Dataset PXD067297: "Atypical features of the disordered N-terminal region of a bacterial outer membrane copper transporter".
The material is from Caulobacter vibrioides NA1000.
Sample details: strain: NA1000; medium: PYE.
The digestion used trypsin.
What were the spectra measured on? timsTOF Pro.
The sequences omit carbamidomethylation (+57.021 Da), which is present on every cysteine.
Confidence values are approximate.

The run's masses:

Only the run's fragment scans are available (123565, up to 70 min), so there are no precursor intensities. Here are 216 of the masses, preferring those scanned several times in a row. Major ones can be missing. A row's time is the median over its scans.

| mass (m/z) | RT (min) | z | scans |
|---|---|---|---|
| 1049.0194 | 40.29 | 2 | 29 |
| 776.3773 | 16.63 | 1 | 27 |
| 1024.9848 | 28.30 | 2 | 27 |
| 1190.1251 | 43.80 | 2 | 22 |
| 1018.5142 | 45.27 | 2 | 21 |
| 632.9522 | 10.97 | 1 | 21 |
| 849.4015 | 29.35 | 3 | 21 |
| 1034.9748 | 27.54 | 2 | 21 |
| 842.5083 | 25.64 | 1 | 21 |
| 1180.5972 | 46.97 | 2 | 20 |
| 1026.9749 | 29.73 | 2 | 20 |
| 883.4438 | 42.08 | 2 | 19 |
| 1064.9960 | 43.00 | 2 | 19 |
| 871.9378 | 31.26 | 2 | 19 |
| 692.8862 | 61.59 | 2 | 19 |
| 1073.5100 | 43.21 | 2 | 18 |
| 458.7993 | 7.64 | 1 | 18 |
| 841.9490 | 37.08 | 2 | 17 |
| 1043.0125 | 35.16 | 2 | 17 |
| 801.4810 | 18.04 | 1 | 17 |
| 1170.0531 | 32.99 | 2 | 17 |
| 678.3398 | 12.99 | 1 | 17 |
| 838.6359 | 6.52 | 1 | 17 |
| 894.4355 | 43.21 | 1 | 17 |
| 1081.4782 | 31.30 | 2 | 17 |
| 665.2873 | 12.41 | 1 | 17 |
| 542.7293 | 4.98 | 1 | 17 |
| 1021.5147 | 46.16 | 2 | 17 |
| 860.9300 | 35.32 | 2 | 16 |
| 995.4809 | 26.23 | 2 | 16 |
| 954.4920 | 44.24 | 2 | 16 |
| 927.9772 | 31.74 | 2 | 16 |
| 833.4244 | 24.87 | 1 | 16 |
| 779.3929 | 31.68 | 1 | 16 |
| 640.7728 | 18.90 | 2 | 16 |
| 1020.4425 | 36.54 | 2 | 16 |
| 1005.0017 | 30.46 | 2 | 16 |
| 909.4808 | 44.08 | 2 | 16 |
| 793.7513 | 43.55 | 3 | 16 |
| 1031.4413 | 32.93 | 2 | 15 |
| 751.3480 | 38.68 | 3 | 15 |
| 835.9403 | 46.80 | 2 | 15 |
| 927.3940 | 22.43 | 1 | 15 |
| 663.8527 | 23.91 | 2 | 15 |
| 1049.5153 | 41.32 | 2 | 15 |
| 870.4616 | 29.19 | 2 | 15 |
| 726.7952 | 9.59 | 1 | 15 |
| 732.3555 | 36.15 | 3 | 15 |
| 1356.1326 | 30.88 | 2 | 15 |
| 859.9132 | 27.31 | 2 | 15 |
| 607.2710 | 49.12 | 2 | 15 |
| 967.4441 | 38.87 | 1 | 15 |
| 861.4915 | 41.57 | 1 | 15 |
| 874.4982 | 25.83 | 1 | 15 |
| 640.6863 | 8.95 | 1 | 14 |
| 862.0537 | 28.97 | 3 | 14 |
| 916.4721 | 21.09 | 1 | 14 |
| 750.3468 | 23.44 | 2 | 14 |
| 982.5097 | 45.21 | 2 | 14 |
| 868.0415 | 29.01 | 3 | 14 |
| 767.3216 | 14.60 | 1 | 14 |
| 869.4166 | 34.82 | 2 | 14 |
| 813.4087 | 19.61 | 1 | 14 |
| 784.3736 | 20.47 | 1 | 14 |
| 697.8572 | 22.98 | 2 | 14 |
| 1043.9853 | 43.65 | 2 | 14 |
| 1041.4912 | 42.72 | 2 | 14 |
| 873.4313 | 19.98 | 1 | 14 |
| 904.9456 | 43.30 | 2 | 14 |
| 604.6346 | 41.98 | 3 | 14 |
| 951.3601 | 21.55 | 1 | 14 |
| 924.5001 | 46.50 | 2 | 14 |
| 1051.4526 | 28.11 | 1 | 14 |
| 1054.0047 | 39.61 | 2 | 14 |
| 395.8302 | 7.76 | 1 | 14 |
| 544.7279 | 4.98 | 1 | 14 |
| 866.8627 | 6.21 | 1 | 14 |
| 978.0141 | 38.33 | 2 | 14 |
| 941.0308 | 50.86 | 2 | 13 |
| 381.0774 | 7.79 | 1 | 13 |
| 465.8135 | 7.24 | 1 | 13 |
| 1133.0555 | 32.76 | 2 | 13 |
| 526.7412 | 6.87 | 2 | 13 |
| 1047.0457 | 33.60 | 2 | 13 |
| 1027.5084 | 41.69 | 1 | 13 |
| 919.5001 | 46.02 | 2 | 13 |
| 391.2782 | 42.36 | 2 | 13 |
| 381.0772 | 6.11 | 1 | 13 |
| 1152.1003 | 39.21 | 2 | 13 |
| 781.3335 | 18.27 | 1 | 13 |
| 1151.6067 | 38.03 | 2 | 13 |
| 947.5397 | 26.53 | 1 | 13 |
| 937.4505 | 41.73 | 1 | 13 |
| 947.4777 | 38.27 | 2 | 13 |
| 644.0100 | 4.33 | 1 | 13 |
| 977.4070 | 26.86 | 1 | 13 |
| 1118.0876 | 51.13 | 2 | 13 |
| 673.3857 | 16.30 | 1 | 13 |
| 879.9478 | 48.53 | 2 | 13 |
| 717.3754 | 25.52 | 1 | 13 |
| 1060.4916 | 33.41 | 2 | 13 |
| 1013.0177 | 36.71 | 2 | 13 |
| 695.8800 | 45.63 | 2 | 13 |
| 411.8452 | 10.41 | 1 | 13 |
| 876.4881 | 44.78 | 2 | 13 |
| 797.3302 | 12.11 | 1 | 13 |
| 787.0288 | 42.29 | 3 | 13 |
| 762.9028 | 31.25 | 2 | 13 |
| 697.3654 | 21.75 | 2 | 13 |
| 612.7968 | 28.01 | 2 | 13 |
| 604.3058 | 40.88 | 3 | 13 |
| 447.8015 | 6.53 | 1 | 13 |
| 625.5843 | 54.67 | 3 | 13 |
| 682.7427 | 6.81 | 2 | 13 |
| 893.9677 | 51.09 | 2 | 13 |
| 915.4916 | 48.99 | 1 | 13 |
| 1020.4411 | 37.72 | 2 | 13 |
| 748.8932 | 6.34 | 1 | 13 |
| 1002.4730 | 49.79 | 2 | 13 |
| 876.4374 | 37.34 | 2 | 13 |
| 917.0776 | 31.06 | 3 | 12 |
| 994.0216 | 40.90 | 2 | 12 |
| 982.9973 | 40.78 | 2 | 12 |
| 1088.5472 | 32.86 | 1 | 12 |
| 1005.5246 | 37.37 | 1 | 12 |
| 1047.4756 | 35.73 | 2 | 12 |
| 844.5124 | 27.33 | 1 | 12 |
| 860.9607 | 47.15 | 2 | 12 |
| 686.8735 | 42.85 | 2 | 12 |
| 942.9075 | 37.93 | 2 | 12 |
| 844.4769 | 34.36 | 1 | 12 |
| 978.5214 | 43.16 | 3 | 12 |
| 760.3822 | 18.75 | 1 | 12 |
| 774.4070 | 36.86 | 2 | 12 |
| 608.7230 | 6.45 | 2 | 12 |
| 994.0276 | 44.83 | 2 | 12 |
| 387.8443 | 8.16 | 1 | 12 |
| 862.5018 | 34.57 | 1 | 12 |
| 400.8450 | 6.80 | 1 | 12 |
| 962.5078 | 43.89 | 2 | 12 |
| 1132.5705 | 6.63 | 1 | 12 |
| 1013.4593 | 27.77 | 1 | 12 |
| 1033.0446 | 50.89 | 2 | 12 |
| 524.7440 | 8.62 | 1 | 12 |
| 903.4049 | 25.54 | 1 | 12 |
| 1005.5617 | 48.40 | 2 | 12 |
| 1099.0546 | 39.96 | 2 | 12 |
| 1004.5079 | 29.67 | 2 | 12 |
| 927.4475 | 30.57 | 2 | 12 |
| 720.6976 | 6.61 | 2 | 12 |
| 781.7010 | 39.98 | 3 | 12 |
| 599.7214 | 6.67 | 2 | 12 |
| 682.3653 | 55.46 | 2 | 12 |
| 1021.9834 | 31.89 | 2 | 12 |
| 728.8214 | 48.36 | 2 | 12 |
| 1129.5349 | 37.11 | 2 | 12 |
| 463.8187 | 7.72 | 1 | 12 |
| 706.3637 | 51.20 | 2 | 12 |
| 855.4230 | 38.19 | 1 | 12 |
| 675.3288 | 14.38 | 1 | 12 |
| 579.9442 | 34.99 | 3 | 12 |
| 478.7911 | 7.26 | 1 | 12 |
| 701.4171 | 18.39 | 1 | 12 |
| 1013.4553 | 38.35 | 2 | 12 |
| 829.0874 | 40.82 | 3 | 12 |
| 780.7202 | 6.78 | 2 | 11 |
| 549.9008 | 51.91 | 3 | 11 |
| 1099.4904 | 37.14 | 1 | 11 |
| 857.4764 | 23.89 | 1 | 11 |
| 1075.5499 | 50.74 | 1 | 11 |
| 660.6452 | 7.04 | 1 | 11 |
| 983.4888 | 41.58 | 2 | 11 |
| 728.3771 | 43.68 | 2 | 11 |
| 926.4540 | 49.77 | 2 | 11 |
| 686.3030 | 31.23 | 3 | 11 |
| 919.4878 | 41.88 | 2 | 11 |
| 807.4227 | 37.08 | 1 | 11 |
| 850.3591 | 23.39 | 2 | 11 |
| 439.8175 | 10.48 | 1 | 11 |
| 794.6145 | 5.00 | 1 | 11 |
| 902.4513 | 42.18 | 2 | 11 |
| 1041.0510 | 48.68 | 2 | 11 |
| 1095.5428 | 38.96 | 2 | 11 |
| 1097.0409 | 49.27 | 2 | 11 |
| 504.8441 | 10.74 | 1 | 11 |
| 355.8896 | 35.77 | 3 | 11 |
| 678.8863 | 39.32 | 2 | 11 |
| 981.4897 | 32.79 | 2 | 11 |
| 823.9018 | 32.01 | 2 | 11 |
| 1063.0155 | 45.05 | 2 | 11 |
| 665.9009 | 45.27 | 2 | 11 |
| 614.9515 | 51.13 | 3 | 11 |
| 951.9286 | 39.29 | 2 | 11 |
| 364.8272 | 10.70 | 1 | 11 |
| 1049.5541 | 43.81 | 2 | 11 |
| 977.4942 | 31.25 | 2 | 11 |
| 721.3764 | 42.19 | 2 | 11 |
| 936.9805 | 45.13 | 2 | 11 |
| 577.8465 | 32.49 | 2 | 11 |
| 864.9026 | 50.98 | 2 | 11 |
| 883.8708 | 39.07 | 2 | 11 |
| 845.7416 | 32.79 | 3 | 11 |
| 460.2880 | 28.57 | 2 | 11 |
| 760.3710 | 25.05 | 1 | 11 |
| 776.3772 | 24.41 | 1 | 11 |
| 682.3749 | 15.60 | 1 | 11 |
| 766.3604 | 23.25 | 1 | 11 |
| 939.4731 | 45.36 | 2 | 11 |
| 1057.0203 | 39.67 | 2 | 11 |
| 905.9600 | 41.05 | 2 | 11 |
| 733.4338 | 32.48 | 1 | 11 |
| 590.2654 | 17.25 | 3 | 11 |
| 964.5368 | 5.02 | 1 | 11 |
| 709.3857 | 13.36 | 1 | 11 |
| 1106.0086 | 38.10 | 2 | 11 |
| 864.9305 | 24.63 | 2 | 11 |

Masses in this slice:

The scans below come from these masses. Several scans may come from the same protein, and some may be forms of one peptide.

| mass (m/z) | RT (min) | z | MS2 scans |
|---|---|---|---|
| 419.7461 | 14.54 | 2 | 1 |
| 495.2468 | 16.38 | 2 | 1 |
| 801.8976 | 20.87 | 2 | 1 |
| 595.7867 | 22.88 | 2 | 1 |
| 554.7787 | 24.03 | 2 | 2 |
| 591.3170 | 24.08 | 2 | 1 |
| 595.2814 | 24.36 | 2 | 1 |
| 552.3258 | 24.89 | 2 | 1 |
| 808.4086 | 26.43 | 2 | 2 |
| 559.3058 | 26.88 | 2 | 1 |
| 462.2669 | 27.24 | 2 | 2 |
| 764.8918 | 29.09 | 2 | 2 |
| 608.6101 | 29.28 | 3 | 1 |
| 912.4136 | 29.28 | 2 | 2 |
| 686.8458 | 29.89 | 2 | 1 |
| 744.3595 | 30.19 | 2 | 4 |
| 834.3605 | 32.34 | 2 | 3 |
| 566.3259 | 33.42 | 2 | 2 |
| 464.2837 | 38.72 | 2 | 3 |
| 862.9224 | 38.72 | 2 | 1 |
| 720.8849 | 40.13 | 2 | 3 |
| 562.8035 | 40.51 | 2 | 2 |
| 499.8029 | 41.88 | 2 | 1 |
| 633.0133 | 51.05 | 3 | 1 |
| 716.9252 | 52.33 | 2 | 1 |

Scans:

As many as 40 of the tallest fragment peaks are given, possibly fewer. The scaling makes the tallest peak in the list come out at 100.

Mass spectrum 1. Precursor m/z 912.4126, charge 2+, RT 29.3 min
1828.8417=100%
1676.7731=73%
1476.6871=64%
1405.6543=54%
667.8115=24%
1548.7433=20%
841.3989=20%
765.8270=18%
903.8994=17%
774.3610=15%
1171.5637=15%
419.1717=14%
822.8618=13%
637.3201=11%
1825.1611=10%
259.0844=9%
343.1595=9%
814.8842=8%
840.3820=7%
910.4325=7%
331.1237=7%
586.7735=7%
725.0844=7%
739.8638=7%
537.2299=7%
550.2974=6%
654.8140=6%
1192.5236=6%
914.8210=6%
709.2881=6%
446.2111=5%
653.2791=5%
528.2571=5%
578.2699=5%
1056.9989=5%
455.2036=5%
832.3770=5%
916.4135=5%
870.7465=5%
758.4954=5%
Suggested sequence: RGDGHADLSYVYAAAEE
Reliability: 99%
Runners-up: none close
From: UDP-glucose 6-dehydrogenase (CCNA_02464, A0A0H3C951)
Peak assignments: 343.1595 = internal-AAAE, 419.1717 = y4, 446.2111 = b9-H2O 2+, 455.2036 = b9 2+, 653.2791 = y6, 667.8115 = b12 2+, 709.2881 = b7, 774.3610 = b15 2+, 903.8994 = parent-NH3 2+, 1171.5637 = b11, 1405.6543 = b13, 1476.6871 = b14, 1676.7731 = b16

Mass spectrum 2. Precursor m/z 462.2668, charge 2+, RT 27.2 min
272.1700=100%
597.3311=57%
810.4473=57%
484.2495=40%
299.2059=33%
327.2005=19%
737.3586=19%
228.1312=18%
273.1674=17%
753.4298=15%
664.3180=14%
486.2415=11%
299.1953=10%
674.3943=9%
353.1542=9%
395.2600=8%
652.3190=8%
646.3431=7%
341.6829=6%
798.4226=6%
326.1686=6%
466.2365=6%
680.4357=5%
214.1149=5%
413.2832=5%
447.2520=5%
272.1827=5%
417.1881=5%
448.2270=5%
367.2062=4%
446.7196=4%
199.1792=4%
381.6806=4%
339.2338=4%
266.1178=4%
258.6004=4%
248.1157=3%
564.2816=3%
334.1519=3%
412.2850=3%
Suggested sequence: LGGVIPDPR
Reliability: 99%
Runners-up: none close
From: Membrane-bound lytic murein transglycosylase B (CCNA_03431, A0A0H3CBK3)
Peak assignments: 228.1312 = b3, 272.1700 = y2, 299.2059 = a4, 326.1686 = internal-IPD, 327.2005 = b4, 466.2365 = y4-H2O, 484.2495 = y4, 597.3311 = y5, 753.4298 = y7, 810.4473 = y8

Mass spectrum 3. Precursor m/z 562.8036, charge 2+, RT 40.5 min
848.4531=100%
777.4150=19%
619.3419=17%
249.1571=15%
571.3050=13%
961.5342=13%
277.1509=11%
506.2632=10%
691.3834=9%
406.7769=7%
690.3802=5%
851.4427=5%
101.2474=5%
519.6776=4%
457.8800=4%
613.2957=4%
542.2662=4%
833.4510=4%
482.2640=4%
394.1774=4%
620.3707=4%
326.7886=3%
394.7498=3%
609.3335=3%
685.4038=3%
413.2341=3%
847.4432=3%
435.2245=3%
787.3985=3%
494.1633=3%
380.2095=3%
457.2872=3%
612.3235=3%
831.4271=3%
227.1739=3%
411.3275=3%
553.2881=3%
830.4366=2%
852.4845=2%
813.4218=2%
Suggested sequence: YLASALIDMK
Reliability: 99%
Runners-up: none close
From: Peptidyl-dipeptidase DCP (CCNA_03816, A0A0H3CG38)
Peak assignments: 227.1739 = internal-LI, 249.1571 = a2, 277.1509 = b2, 380.2095 = y7-H2O 2+, 435.2245 = b4, 506.2632 = b5, 619.3419 = b6, 690.3802 = y6, 777.4150 = y7, 830.4366 = y8-H2O, 831.4271 = y8-NH3, 847.4432 = b8, 848.4531 = y8, 961.5342 = y9

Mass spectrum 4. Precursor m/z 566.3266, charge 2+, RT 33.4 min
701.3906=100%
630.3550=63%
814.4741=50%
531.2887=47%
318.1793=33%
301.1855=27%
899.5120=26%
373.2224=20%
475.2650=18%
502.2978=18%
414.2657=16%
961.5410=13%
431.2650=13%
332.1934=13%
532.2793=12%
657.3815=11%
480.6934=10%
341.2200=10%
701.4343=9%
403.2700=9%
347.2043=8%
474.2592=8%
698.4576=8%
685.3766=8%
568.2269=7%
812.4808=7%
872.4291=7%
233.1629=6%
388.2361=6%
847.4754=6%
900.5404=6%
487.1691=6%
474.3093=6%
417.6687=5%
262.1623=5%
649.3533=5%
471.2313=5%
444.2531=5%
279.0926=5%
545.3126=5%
Suggested sequence: AVFIAVGTPTR
Reliability: 99%
Runners-up: none close
From: UDP-glucose 6-dehydrogenase (CCNA_02464, A0A0H3C951)
Peak assignments: 318.1793 = b3, 332.1934 = internal-FIA, 373.2224 = y3, 403.2700 = a4, 431.2650 = b4, 474.2592 = y4, 502.2978 = b5, 531.2887 = y5, 630.3550 = y6, 701.3906 = y7, 814.4741 = y8, 961.5410 = y9

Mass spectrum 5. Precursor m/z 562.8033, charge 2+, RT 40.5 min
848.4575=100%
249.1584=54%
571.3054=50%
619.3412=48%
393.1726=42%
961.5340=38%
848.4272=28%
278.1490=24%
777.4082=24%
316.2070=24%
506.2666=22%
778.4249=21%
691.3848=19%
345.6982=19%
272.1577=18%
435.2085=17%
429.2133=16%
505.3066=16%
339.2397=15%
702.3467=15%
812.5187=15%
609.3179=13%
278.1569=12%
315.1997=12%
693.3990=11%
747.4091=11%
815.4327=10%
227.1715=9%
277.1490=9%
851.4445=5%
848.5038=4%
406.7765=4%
Same precursor as scan 3 and at about the same time. The peaks in common include that scan's b5, b6, y7, y8 and y9.
Suggested sequence: YLASALIDMK
Reliability: 99%
Runners-up: none close
From: Peptidyl-dipeptidase DCP (CCNA_03816, A0A0H3CG38)
Peak assignments: 249.1584 = a2, 272.1577 = internal-LAS, 278.1569 = y2, 345.6982 = y6 2+, 393.1726 = y3, 506.2666 = b5, 619.3412 = b6, 777.4082 = y7, 848.4575 = y8, 961.5340 = y9

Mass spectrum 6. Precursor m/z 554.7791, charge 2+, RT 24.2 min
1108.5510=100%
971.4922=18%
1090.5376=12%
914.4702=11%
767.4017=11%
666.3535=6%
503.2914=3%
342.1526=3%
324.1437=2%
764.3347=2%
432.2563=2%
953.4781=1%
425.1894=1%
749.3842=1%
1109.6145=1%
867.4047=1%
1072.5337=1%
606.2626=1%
Suggested sequence: HGFTYASIGR
Reliability: 99%
Runners-up: none close
From: UDP-glucose 6-dehydrogenase (CCNA_02464, A0A0H3C951)
Peak assignments: 324.1437 = b3-H2O, 342.1526 = b3, 425.1894 = b4-H2O, 432.2563 = y4, 503.2914 = y5, 606.2626 = b5, 666.3535 = y6, 749.3842 = y7-H2O, 764.3347 = b7, 767.4017 = y7, 914.4702 = y8, 953.4781 = y9-H2O, 971.4922 = y9, 1108.5510 = parent

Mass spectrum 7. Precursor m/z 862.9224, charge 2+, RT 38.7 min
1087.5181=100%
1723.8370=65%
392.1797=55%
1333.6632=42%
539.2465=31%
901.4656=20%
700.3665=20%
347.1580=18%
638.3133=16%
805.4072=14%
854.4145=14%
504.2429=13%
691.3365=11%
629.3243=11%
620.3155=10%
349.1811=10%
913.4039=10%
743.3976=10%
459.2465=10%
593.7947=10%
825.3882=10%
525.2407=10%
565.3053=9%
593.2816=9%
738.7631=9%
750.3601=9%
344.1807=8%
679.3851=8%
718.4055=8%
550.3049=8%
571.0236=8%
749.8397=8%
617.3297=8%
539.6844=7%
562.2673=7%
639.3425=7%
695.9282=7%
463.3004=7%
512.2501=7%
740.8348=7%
Suggested sequence: DLYFVADGTGGHVFAR
Reliability: 90%
Runners-up: none close
From: Endolytic murein transglycosylase (mltG, A0A0H3C7B6)
Peak assignments: 392.1797 = b3, 539.2465 = b4, 593.7947 = y12 2+, 620.3155 = b5-H2O, 638.3133 = b5, 691.3365 = b6-H2O, 743.3976 = y7, 805.4072 = y15 2+, 854.4145 = parent-NH3 2+, 901.4656 = y9, 1087.5181 = y11, 1333.6632 = y13

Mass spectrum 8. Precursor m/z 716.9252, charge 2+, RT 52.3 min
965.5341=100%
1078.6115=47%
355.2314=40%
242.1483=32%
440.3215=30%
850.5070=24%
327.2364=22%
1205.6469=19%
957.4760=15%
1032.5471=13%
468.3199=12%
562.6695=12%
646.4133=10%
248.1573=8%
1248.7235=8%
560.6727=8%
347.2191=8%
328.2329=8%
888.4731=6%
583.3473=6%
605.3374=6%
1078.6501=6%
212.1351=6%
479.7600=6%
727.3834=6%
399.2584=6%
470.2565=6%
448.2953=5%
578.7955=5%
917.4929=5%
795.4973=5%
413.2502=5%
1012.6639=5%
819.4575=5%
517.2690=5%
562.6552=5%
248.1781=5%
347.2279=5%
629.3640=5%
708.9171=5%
Suggested sequence: IAGLIDGFTVVVTK
Reliability: 99%
Runners-up: none close
From: UDP-glucose 6-dehydrogenase (CCNA_02464, A0A0H3C951)
Peak assignments: 242.1483 = b3, 248.1573 = y2, 327.2364 = a4, 347.2279 = y3, 355.2314 = b4, 399.2584 = internal-TVVV, 440.3215 = a5, 468.3199 = b5, 583.3473 = b6, 646.4133 = y6, 850.5070 = y8, 888.4731 = b9, 965.5341 = y9, 1078.6115 = y10, 1248.7235 = y12

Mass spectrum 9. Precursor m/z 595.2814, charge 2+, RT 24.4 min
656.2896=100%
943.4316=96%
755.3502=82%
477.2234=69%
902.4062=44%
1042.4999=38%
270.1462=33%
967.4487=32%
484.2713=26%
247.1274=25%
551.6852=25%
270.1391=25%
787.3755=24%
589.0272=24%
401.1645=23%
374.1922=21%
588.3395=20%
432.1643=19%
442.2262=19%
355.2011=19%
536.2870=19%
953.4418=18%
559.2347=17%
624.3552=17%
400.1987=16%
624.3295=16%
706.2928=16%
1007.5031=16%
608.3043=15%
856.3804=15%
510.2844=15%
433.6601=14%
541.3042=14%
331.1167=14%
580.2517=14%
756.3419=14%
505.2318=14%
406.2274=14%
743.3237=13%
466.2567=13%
Suggested sequence: STVPVGTGDEVE
Reliability: 90%
Runners-up: none close
From: UDP-glucose 6-dehydrogenase (CCNA_02464, A0A0H3C951)
Peak assignments: 247.1274 = y2, 270.1462 = b3-H2O, 401.1645 = internal-GDEV, 484.2713 = b5, 624.3295 = b7-H2O, 902.4062 = y9, 943.4316 = b10, 1042.4999 = b11

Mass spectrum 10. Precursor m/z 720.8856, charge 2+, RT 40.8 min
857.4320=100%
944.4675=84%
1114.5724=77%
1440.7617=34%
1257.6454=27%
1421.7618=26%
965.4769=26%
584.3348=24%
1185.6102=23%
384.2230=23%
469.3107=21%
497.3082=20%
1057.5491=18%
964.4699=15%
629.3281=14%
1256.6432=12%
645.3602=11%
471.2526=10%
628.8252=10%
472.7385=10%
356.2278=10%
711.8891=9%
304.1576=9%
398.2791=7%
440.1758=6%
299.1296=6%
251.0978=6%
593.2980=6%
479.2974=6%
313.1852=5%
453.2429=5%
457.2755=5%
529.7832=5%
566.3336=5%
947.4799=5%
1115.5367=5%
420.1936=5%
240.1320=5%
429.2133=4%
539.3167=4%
Suggested sequence: AIAAGLSPDLLDRE
Reliability: 99%
Runners-up: none close
From: Membrane-bound lytic murein transglycosylase B (CCNA_03431, A0A0H3CBK3)
Peak assignments: 304.1576 = y2, 313.1852 = internal-IAAG, 356.2278 = a5, 384.2230 = b5, 429.2133 = y7 2+, 469.3107 = a6, 472.7385 = y8 2+, 479.2974 = b6-H2O, 497.3082 = b6, 566.3336 = b7-H2O, 584.3348 = b7, 593.2980 = y11 2+, 628.8252 = y12 2+, 629.3281 = y12 2+ iso1, 645.3602 = y5, 711.8891 = parent-H2O 2+, 857.4320 = y7, 944.4675 = y8, 1057.5491 = y9, 1114.5724 = y10, 1185.6102 = y11, 1256.6432 = y12, 1440.7617 = parent

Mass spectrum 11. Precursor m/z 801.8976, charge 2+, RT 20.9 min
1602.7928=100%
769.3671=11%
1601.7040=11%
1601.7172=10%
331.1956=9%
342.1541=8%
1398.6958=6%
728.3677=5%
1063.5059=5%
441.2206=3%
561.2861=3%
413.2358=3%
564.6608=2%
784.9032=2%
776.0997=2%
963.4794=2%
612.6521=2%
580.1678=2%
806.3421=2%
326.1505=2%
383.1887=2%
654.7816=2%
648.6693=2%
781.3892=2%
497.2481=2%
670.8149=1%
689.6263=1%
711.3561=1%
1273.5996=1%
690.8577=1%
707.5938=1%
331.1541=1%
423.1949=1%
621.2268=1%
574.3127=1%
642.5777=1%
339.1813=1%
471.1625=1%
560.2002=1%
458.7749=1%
Suggested sequence: FGHVVTCIDKDPSK
Reliability: 99%
Runners-up: none close
From: UDP-glucose 6-dehydrogenase (CCNA_02464, A0A0H3C951)
Peak assignments: 331.1956 = y3, 342.1541 = b3, 441.2206 = b4, 574.3127 = y5, 690.8577 = y12-H2O 2+, 728.3677 = y13 2+, 1063.5059 = y9, 1398.6958 = y12, 1602.7928 = parent

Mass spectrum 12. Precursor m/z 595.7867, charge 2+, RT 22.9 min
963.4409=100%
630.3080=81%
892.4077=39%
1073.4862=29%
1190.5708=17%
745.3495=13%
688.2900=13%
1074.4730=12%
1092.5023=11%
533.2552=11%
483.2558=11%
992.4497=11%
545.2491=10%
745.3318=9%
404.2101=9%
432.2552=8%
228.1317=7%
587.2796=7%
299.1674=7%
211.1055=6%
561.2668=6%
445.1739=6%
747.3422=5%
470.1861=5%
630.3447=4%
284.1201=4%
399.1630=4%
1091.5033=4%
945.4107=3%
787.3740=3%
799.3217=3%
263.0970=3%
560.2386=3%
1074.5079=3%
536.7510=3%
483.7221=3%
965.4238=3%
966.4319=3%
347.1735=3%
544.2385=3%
Suggested sequence: VQAFDPEGAKE
Reliability: 99%
Runners-up: none close
From: UDP-glucose 6-dehydrogenase (CCNA_02464, A0A0H3C951)
Peak assignments: 211.1055 = b2-NH3, 228.1317 = b2, 299.1674 = b3, 347.1735 = internal-QAF, 404.2101 = y4, 483.2558 = internal-PEGAK, 533.2552 = y5, 544.2385 = b5-NH3, 561.2668 = b5, 587.2796 = parent-NH3 2+, 630.3080 = y6, 745.3318 = y7, 787.3740 = b7, 892.4077 = y8, 963.4409 = y9, 1073.4862 = y10-H2O, 1074.4730 = y10-NH3, 1091.5033 = y10, 1190.5708 = parent

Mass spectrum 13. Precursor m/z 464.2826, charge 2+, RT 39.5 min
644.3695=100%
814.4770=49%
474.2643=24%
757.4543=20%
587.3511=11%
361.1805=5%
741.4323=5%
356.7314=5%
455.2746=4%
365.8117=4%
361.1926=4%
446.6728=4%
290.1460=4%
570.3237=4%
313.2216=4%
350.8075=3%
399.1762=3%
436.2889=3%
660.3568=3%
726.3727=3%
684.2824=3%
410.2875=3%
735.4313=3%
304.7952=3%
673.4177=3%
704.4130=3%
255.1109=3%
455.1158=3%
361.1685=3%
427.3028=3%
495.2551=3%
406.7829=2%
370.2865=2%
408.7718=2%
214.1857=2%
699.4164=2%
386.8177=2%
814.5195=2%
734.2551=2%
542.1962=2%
Suggested sequence: LGIGLLADR
Reliability: 99%
Runners-up: none close
From: Membrane-bound lytic murein transglycosylase B (CCNA_03431, A0A0H3CBK3)
Peak assignments: 290.1460 = y2, 361.1805 = y3, 436.2889 = b5-H2O, 455.2746 = parent-H2O 2+, 474.2643 = y4, 570.3237 = y5-NH3, 587.3511 = y5, 644.3695 = y6, 735.4313 = b8-H2O, 757.4543 = y7, 814.4770 = y8

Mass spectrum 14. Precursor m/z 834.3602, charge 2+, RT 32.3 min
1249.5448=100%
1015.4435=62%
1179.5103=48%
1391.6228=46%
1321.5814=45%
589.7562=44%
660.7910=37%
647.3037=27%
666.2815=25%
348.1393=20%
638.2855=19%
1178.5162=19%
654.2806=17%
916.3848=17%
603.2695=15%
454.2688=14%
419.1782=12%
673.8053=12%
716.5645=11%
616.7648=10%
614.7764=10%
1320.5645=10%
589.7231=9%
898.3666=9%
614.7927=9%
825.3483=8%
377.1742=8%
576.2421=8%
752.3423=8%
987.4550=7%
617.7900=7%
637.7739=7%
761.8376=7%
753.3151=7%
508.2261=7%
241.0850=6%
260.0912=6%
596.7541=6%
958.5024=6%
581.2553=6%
Relative to scan 1, the neutral mass is about 156.10 Da lighter. Recurring here: that scan's y4. Shifted by that mass, divided by the ion's charge: scan 1's b11 to 1015.4435 (b10 here), b12 2+ to 589.7562 (b11 2+ here), b13 to 1249.5448 (b12 here), b14 to 1320.5645 (b13 here).
Suggested sequence: GDGHADLSYVYAAAEE
Reliability: 99%
Runners-up: none close
From: UDP-glucose 6-dehydrogenase (CCNA_02464, A0A0H3C951)
Peak assignments: 348.1393 = y3, 419.1782 = y4, 508.2261 = b10 2+, 589.7562 = b11 2+, 638.2855 = a7, 660.7910 = b13 2+, 666.2815 = b7, 752.3423 = y7, 753.3151 = b8, 825.3483 = parent-H2O 2+, 898.3666 = b9-H2O, 916.3848 = b9, 987.4550 = a10, 1015.4435 = b10, 1178.5162 = b11, 1249.5448 = b12, 1320.5645 = b13, 1391.6228 = b14

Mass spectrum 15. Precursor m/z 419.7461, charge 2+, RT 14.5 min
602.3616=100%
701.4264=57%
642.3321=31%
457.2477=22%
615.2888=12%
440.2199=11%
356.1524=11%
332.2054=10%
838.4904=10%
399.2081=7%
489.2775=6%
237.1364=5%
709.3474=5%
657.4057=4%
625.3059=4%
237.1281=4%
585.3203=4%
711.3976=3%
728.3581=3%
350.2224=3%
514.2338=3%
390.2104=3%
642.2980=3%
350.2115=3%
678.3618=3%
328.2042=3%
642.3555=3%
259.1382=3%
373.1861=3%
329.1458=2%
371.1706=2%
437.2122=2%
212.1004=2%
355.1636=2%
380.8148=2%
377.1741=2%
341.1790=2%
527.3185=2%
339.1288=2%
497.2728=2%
Suggested sequence: HVIVNTR
Reliability: 98%
Runners-up: none close
From: Peptidyl-dipeptidase DCP (CCNA_03816, A0A0H3CG38)
Peak assignments: 237.1364 = b2, 259.1382 = y2-NH3, 332.2054 = b3-H2O, 350.2224 = b3, 373.1861 = y3-NH3, 390.2104 = y3, 489.2775 = y4, 602.3616 = y5, 701.4264 = y6, 838.4904 = parent

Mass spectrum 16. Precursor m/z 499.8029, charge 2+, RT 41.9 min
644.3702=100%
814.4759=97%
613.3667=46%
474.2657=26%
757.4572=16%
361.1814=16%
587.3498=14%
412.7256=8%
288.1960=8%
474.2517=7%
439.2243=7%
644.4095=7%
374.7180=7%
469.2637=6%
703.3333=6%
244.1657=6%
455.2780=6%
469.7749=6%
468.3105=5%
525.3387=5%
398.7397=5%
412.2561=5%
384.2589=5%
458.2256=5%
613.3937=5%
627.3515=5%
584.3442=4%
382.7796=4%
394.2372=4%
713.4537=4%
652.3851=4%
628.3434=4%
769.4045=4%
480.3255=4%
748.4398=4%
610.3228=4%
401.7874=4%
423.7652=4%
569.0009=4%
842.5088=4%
Relative to scan 13, the neutral mass is about 71.04 Da heavier. The peaks in common include that scan's y3, y4, y5, y6, y7 and y8.
Suggested sequence: ALGIGLLADR
Reliability: 99%
Runners-up: none close
From: Membrane-bound lytic murein transglycosylase B (CCNA_03431, A0A0H3CBK3)
Peak assignments: 361.1814 = y3, 384.2589 = a5, 398.7397 = y8-H2O 2+, 412.2561 = b5, 455.2780 = y9-H2O 2+, 474.2657 = y4, 525.3387 = b6, 587.3498 = y5, 644.3702 = y6, 757.4572 = y7, 814.4759 = y8

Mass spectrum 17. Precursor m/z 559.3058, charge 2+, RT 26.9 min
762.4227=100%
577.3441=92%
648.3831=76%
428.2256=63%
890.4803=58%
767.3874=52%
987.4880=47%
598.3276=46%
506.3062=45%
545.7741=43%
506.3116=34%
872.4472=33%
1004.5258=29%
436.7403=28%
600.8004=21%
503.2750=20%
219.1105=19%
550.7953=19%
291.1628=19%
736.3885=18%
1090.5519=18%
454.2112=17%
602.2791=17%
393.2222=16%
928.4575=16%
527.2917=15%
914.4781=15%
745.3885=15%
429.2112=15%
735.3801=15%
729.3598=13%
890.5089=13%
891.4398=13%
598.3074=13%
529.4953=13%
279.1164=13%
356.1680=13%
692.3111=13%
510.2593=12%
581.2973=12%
Suggested sequence: INQNAALFAR
Reliability: 99%
Runners-up: none close
From: Peptidyl-dipeptidase DCP (CCNA_03816, A0A0H3CG38)
Peak assignments: 219.1105 = internal-FA, 393.2222 = y3, 506.3062 = y4, 550.7953 = parent-NH3 2+, 577.3441 = y5, 648.3831 = y6, 745.3885 = y7-NH3, 762.4227 = y7, 890.4803 = y8, 987.4880 = y9-NH3, 1004.5258 = y9

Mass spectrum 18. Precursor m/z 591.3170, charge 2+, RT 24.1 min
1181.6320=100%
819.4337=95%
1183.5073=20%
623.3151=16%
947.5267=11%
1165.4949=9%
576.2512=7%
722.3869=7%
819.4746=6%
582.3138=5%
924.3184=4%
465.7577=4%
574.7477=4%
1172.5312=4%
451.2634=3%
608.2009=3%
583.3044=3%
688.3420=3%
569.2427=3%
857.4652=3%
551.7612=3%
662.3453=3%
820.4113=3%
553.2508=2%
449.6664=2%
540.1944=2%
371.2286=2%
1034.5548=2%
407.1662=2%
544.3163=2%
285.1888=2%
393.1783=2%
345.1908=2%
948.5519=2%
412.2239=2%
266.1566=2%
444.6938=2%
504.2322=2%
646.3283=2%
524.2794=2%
Suggested sequence: FSKPVGDYIR
Reliability: 99%
Runners-up: none close
From: Membrane-bound lytic murein transglycosylase B (CCNA_03431, A0A0H3CBK3)
Peak assignments: 345.1908 = b3-H2O, 451.2634 = y3, 465.7577 = y8-NH3 2+, 582.3138 = parent-H2O 2+, 623.3151 = y5, 722.3869 = y6, 819.4337 = y7, 947.5267 = y8, 1034.5548 = y9, 1181.6320 = parent

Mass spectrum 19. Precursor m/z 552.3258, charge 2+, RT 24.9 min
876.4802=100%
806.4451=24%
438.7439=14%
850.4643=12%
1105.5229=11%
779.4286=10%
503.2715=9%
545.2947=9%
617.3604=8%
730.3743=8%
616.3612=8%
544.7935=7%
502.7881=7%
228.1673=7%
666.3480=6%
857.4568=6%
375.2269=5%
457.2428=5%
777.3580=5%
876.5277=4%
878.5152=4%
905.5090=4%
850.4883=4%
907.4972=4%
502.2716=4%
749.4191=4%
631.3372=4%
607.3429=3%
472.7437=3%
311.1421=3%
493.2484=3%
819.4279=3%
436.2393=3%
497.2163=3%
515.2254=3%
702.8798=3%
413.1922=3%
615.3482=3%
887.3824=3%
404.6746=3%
Suggested sequence: VKPYLQLDK
Reliability: 99%
Runners-up: none close
From: Peptidyl-dipeptidase DCP (CCNA_03816, A0A0H3CG38)
Peak assignments: 228.1673 = b2, 375.2269 = y3, 438.7439 = y7 2+, 502.7881 = y8 2+, 615.3482 = internal-PYLQL, 616.3612 = y5, 730.3743 = internal-PYLQLD, 779.4286 = y6, 876.4802 = y7

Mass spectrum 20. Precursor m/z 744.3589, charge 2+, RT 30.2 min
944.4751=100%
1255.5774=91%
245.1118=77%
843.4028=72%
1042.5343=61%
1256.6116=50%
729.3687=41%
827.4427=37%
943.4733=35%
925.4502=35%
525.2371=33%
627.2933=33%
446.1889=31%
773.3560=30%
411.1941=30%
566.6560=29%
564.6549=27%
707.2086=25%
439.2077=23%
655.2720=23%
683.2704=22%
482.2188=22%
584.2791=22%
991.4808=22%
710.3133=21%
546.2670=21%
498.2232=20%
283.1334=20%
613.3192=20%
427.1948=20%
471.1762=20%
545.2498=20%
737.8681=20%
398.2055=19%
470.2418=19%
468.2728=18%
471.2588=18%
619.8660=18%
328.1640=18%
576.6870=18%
Suggested sequence: TNPNAQFAVVSNPE
Reliability: 90%
Runners-up: none close
From: UDP-glucose 6-dehydrogenase (CCNA_02464, A0A0H3C951)
Peak assignments: 245.1118 = y2, 398.2055 = internal-VSNP, 427.1948 = b4, 446.1889 = y4, 498.2232 = b5, 545.2498 = y5, 627.2933 = y6-NH3, 773.3560 = b7, 925.4502 = b9-H2O, 943.4733 = b9, 1042.5343 = b10, 1255.5774 = y12-NH3

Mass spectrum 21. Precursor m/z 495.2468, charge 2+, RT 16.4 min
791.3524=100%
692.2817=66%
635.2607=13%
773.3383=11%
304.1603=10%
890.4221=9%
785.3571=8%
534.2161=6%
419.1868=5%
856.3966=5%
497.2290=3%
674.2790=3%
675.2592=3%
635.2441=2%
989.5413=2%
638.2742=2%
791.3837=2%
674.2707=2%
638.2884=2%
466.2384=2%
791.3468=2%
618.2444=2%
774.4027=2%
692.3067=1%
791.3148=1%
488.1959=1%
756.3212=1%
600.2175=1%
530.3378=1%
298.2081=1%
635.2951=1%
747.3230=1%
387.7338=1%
Suggested sequence: VVVGTDDER
Reliability: 99%
Runners-up: none close
From: UDP-glucose 6-dehydrogenase (CCNA_02464, A0A0H3C951)
Peak assignments: 298.2081 = b3, 304.1603 = y2, 419.1868 = y3, 534.2161 = y4, 635.2607 = y5, 674.2707 = y6-H2O, 675.2592 = y6-NH3, 692.2817 = y6, 773.3383 = y7-H2O, 791.3524 = y7, 890.4221 = y8

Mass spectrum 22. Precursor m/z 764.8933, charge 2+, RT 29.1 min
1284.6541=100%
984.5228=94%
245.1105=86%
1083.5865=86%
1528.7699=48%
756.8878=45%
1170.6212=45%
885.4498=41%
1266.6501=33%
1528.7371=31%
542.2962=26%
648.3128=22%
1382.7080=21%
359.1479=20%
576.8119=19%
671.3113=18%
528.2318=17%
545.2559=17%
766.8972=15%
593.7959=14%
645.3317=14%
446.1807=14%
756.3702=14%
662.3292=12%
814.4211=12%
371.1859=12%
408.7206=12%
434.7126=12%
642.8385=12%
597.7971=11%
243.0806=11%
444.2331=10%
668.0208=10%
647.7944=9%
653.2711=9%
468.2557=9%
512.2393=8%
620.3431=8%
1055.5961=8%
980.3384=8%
Suggested sequence: VRPDAQFAVVSNPE
Reliability: 99%
Runners-up: none close
From: a variant or close relative of UDP-glucose 6-dehydrogenase (CCNA_02464, A0A0H3C951)
Peak assignments: 245.1105 = y2, 359.1479 = y3, 434.7126 = b8-NH3 2+, 446.1807 = y4, 468.2557 = b4, 528.2318 = y5-NH3, 542.2962 = b10 2+, 545.2559 = y5, 576.8119 = b11-H2O 2+, 642.8385 = b12 2+, 756.3702 = parent-NH3 2+, 814.4211 = b7, 885.4498 = b8, 984.5228 = b9, 1055.5961 = a10, 1083.5865 = b10, 1170.6212 = b11, 1266.6501 = b12-H2O, 1284.6541 = b12, 1528.7699 = parent

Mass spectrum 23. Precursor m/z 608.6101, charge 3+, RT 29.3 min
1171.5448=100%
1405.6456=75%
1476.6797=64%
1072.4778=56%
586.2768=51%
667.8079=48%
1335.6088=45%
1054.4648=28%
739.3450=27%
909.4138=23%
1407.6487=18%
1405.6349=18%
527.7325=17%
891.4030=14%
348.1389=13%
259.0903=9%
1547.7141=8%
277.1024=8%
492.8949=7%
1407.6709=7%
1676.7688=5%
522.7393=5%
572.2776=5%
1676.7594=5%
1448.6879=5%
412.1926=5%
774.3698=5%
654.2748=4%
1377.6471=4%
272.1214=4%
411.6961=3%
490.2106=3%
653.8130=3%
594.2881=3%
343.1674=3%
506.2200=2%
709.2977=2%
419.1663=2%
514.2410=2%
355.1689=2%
The same neutral mass as scan 1, at another charge and at about the same time. Shared peaks include scan 1's b7, b11, b12 2+, b13, b14, b15 2+ and b16.
Suggested sequence: RGDGHADLSYVYAAAEE
Reliability: 99%
Runners-up: none close
From: UDP-glucose 6-dehydrogenase (CCNA_02464, A0A0H3C951)
Peak assignments: 259.0903 = y2-H2O, 272.1214 = internal-AAE, 277.1024 = y2, 348.1389 = y3, 411.6961 = b8 2+, 490.2106 = y5, 527.7325 = b10-H2O 2+, 586.2768 = b11 2+, 667.8079 = b12 2+, 709.2977 = b7, 774.3698 = b15 2+, 891.4030 = b9-H2O, 909.4138 = b9, 1054.4648 = b10-H2O, 1072.4778 = b10, 1171.5448 = b11, 1377.6471 = a13, 1405.6456 = b13, 1448.6879 = a14, 1476.6797 = b14, 1547.7141 = b15, 1676.7688 = b16

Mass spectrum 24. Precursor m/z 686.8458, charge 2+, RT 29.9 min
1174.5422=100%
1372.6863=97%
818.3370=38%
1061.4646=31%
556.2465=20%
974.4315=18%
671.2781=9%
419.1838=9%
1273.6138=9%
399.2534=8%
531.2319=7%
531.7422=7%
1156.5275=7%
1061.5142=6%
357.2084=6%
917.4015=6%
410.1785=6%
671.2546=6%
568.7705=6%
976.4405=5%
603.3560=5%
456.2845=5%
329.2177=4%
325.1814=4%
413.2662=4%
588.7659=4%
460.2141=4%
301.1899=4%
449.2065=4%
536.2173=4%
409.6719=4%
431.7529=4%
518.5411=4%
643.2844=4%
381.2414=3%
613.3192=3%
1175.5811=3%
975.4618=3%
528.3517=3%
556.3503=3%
Suggested sequence: VVLSGVFDHDRE
Reliability: 99%
Runners-up: none close
From: SURF1-like protein (CCNA_01847, A0A0H3CAG2)
Peak assignments: 399.2534 = b4, 409.6719 = y6 2+, 419.1838 = y3, 456.2845 = b5, 531.2319 = y9 2+, 556.2465 = y4, 613.3192 = b11 2+, 671.2781 = y5, 818.3370 = y6, 917.4015 = y7, 974.4315 = y8, 1061.4646 = y9, 1156.5275 = y10-H2O, 1174.5422 = y10, 1273.6138 = y11, 1372.6863 = parent

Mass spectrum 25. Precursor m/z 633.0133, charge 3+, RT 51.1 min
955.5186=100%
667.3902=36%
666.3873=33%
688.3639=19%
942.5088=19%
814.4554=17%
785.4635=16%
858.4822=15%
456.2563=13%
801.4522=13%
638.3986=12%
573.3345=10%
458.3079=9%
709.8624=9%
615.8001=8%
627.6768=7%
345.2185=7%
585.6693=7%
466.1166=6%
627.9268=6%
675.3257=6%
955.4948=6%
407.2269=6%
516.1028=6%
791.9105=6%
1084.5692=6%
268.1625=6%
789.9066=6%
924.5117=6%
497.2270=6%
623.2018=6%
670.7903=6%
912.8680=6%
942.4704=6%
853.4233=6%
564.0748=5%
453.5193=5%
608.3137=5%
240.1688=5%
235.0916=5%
Suggested sequence: RGEIPIFEPGLDDLVAR
Reliability: 99%
Runners-up: none close
From: UDP-glucose 6-dehydrogenase (CCNA_02464, A0A0H3C951)
Peak assignments: 345.2185 = y3, 407.2269 = b7 2+, 456.2563 = b4, 458.3079 = y4, 573.3345 = y5, 638.3986 = a6, 666.3873 = b6, 688.3639 = y6, 801.4522 = y7, 858.4822 = y8, 924.5117 = b8-H2O, 942.5088 = b8, 955.5186 = y9, 1084.5692 = y10

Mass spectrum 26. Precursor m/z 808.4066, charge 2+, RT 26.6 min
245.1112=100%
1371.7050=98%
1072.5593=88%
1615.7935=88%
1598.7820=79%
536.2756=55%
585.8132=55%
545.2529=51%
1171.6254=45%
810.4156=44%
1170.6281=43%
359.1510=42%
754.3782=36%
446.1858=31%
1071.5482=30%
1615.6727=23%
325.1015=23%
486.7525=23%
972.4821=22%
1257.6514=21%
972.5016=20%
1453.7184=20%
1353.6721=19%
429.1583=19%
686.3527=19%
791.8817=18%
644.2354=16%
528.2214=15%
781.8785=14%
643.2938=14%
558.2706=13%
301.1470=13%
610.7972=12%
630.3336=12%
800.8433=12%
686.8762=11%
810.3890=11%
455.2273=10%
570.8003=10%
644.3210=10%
Relative to scan 20, this peptide measures about 128.10 Da heavier. Recurring here: that scan's y2, y4 and y5. Shifted by that mass: that scan's b9 to 1071.5482 (b10 here), b10 to 1170.6281 (b11 here).
Suggested sequence: KTNPNAQFAVVSNPE
Reliability: 90%
Runners-up: none close
From: UDP-glucose 6-dehydrogenase (CCNA_02464, A0A0H3C951)
Peak assignments: 245.1112 = y2, 301.1470 = internal-VSN, 359.1510 = y3, 429.1583 = y4-NH3, 446.1858 = y4, 528.2214 = y5-NH3, 536.2756 = b10 2+, 545.2529 = y5, 585.8132 = b11 2+, 644.3210 = y6, 686.3527 = b13 2+, 754.3782 = b7, 972.4821 = b9, 1071.5482 = b10, 1170.6281 = b11, 1171.6254 = b11 iso1, 1257.6514 = b12, 1353.6721 = b13-H2O, 1371.7050 = b13, 1615.7935 = parent

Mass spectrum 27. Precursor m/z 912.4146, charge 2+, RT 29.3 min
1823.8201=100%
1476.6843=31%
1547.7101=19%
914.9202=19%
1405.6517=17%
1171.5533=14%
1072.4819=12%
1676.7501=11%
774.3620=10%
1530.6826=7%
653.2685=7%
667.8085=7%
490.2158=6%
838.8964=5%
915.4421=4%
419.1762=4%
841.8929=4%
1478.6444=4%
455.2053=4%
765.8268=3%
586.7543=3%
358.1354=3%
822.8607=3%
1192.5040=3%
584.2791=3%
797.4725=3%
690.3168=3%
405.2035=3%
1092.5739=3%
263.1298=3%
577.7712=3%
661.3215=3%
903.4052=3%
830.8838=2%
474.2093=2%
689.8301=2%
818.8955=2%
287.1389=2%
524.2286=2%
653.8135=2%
The same precursor as scan 1 and at about the same time. The peaks in common include that scan's b11, b12 2+, b13, b14, b15 2+, b16, y4 and y6.
Suggested sequence: RGDGHADLSYVYAAAEE
Reliability: 99%
Runners-up: none close
From: UDP-glucose 6-dehydrogenase (CCNA_02464, A0A0H3C951)
Peak assignments: 419.1762 = y4, 455.2053 = b9 2+, 490.2158 = y5, 577.7712 = b11-NH3 2+, 653.2685 = y6, 667.8085 = b12 2+, 774.3620 = b15 2+, 838.8964 = b16 2+, 903.4052 = parent-H2O 2+, 1072.4819 = b10, 1171.5533 = b11, 1405.6517 = b13, 1476.6843 = b14, 1530.6826 = b15-NH3, 1547.7101 = b15, 1676.7501 = b16, 1823.8201 = parent

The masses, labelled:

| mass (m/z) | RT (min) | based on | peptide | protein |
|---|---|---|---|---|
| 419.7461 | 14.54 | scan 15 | HVIVNTR | Peptidyl-dipeptidase DCP (A0A0H3CG38) |
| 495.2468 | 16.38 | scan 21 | VVVGTDDER | UDP-glucose 6-dehydrogenase (A0A0H3C951) |
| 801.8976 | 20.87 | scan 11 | FGHVVTCIDKDPSK | UDP-glucose 6-dehydrogenase (A0A0H3C951) |
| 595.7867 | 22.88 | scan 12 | VQAFDPEGAKE | UDP-glucose 6-dehydrogenase (A0A0H3C951) |
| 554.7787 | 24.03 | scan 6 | HGFTYASIGR | UDP-glucose 6-dehydrogenase (A0A0H3C951) |
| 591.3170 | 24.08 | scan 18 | FSKPVGDYIR | Membrane-bound lytic murein transglycosylase B (A0A0H3CBK3) |
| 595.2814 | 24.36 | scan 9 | STVPVGTGDEVE | UDP-glucose 6-dehydrogenase (A0A0H3C951) |
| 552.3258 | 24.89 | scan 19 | VKPYLQLDK | Peptidyl-dipeptidase DCP (A0A0H3CG38) |
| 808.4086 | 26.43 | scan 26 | KTNPNAQFAVVSNPE | UDP-glucose 6-dehydrogenase (A0A0H3C951) |
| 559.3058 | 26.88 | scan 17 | INQNAALFAR | Peptidyl-dipeptidase DCP (A0A0H3CG38) |
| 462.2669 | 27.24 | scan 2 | LGGVIPDPR | Membrane-bound lytic murein transglycosylase B (A0A0H3CBK3) |
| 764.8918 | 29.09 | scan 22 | VRPDAQFAVVSNPE | a variant or close relative of UDP-glucose 6-dehydrogenase (A0A0H3C951) |
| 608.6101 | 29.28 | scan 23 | RGDGHADLSYVYAAAEE | UDP-glucose 6-dehydrogenase (A0A0H3C951) |
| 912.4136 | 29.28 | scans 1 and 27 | RGDGHADLSYVYAAAEE | UDP-glucose 6-dehydrogenase (A0A0H3C951) |
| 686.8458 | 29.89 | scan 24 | VVLSGVFDHDRE | SURF1-like protein (A0A0H3CAG2) |
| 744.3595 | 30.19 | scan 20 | TNPNAQFAVVSNPE | UDP-glucose 6-dehydrogenase (A0A0H3C951) |
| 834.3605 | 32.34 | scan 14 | GDGHADLSYVYAAAEE | UDP-glucose 6-dehydrogenase (A0A0H3C951) |
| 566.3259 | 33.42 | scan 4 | AVFIAVGTPTR | UDP-glucose 6-dehydrogenase (A0A0H3C951) |
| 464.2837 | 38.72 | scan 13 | LGIGLLADR | Membrane-bound lytic murein transglycosylase B (A0A0H3CBK3) |
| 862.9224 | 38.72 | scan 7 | DLYFVADGTGGHVFAR | mltG |
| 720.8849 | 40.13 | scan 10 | AIAAGLSPDLLDRE | Membrane-bound lytic murein transglycosylase B (A0A0H3CBK3) |
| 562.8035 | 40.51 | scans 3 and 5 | YLASALIDMK | Peptidyl-dipeptidase DCP (A0A0H3CG38) |
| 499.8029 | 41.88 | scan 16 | ALGIGLLADR | Membrane-bound lytic murein transglycosylase B (A0A0H3CBK3) |
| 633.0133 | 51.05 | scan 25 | RGEIPIFEPGLDDLVAR | UDP-glucose 6-dehydrogenase (A0A0H3C951) |
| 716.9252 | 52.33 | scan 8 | IAGLIDGFTVVVTK | UDP-glucose 6-dehydrogenase (A0A0H3C951) |

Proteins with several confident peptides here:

- Scans 1, 4, 6, 8, 9, 11, 12, 14, 20, 21, 22, 23, 25, 26 and 27: 13 peptides of UDP-glucose 6-dehydrogenase (CCNA_02464, A0A0H3C951) or of its close relatives.
- Scans 2, 10, 13, 16 and 18: 5 peptides of Membrane-bound lytic murein transglycosylase B (CCNA_03431, A0A0H3CBK3). These scans cover residues 70-92, 103-112 and 342-351 of its 433 residues.
- Scans 3, 5, 15, 17 and 19: 4 peptides of Peptidyl-dipeptidase DCP (CCNA_03816, A0A0H3CG38). These scans cover residues 132-141, 241-247, 380-388 and 574-583 of its 708 residues.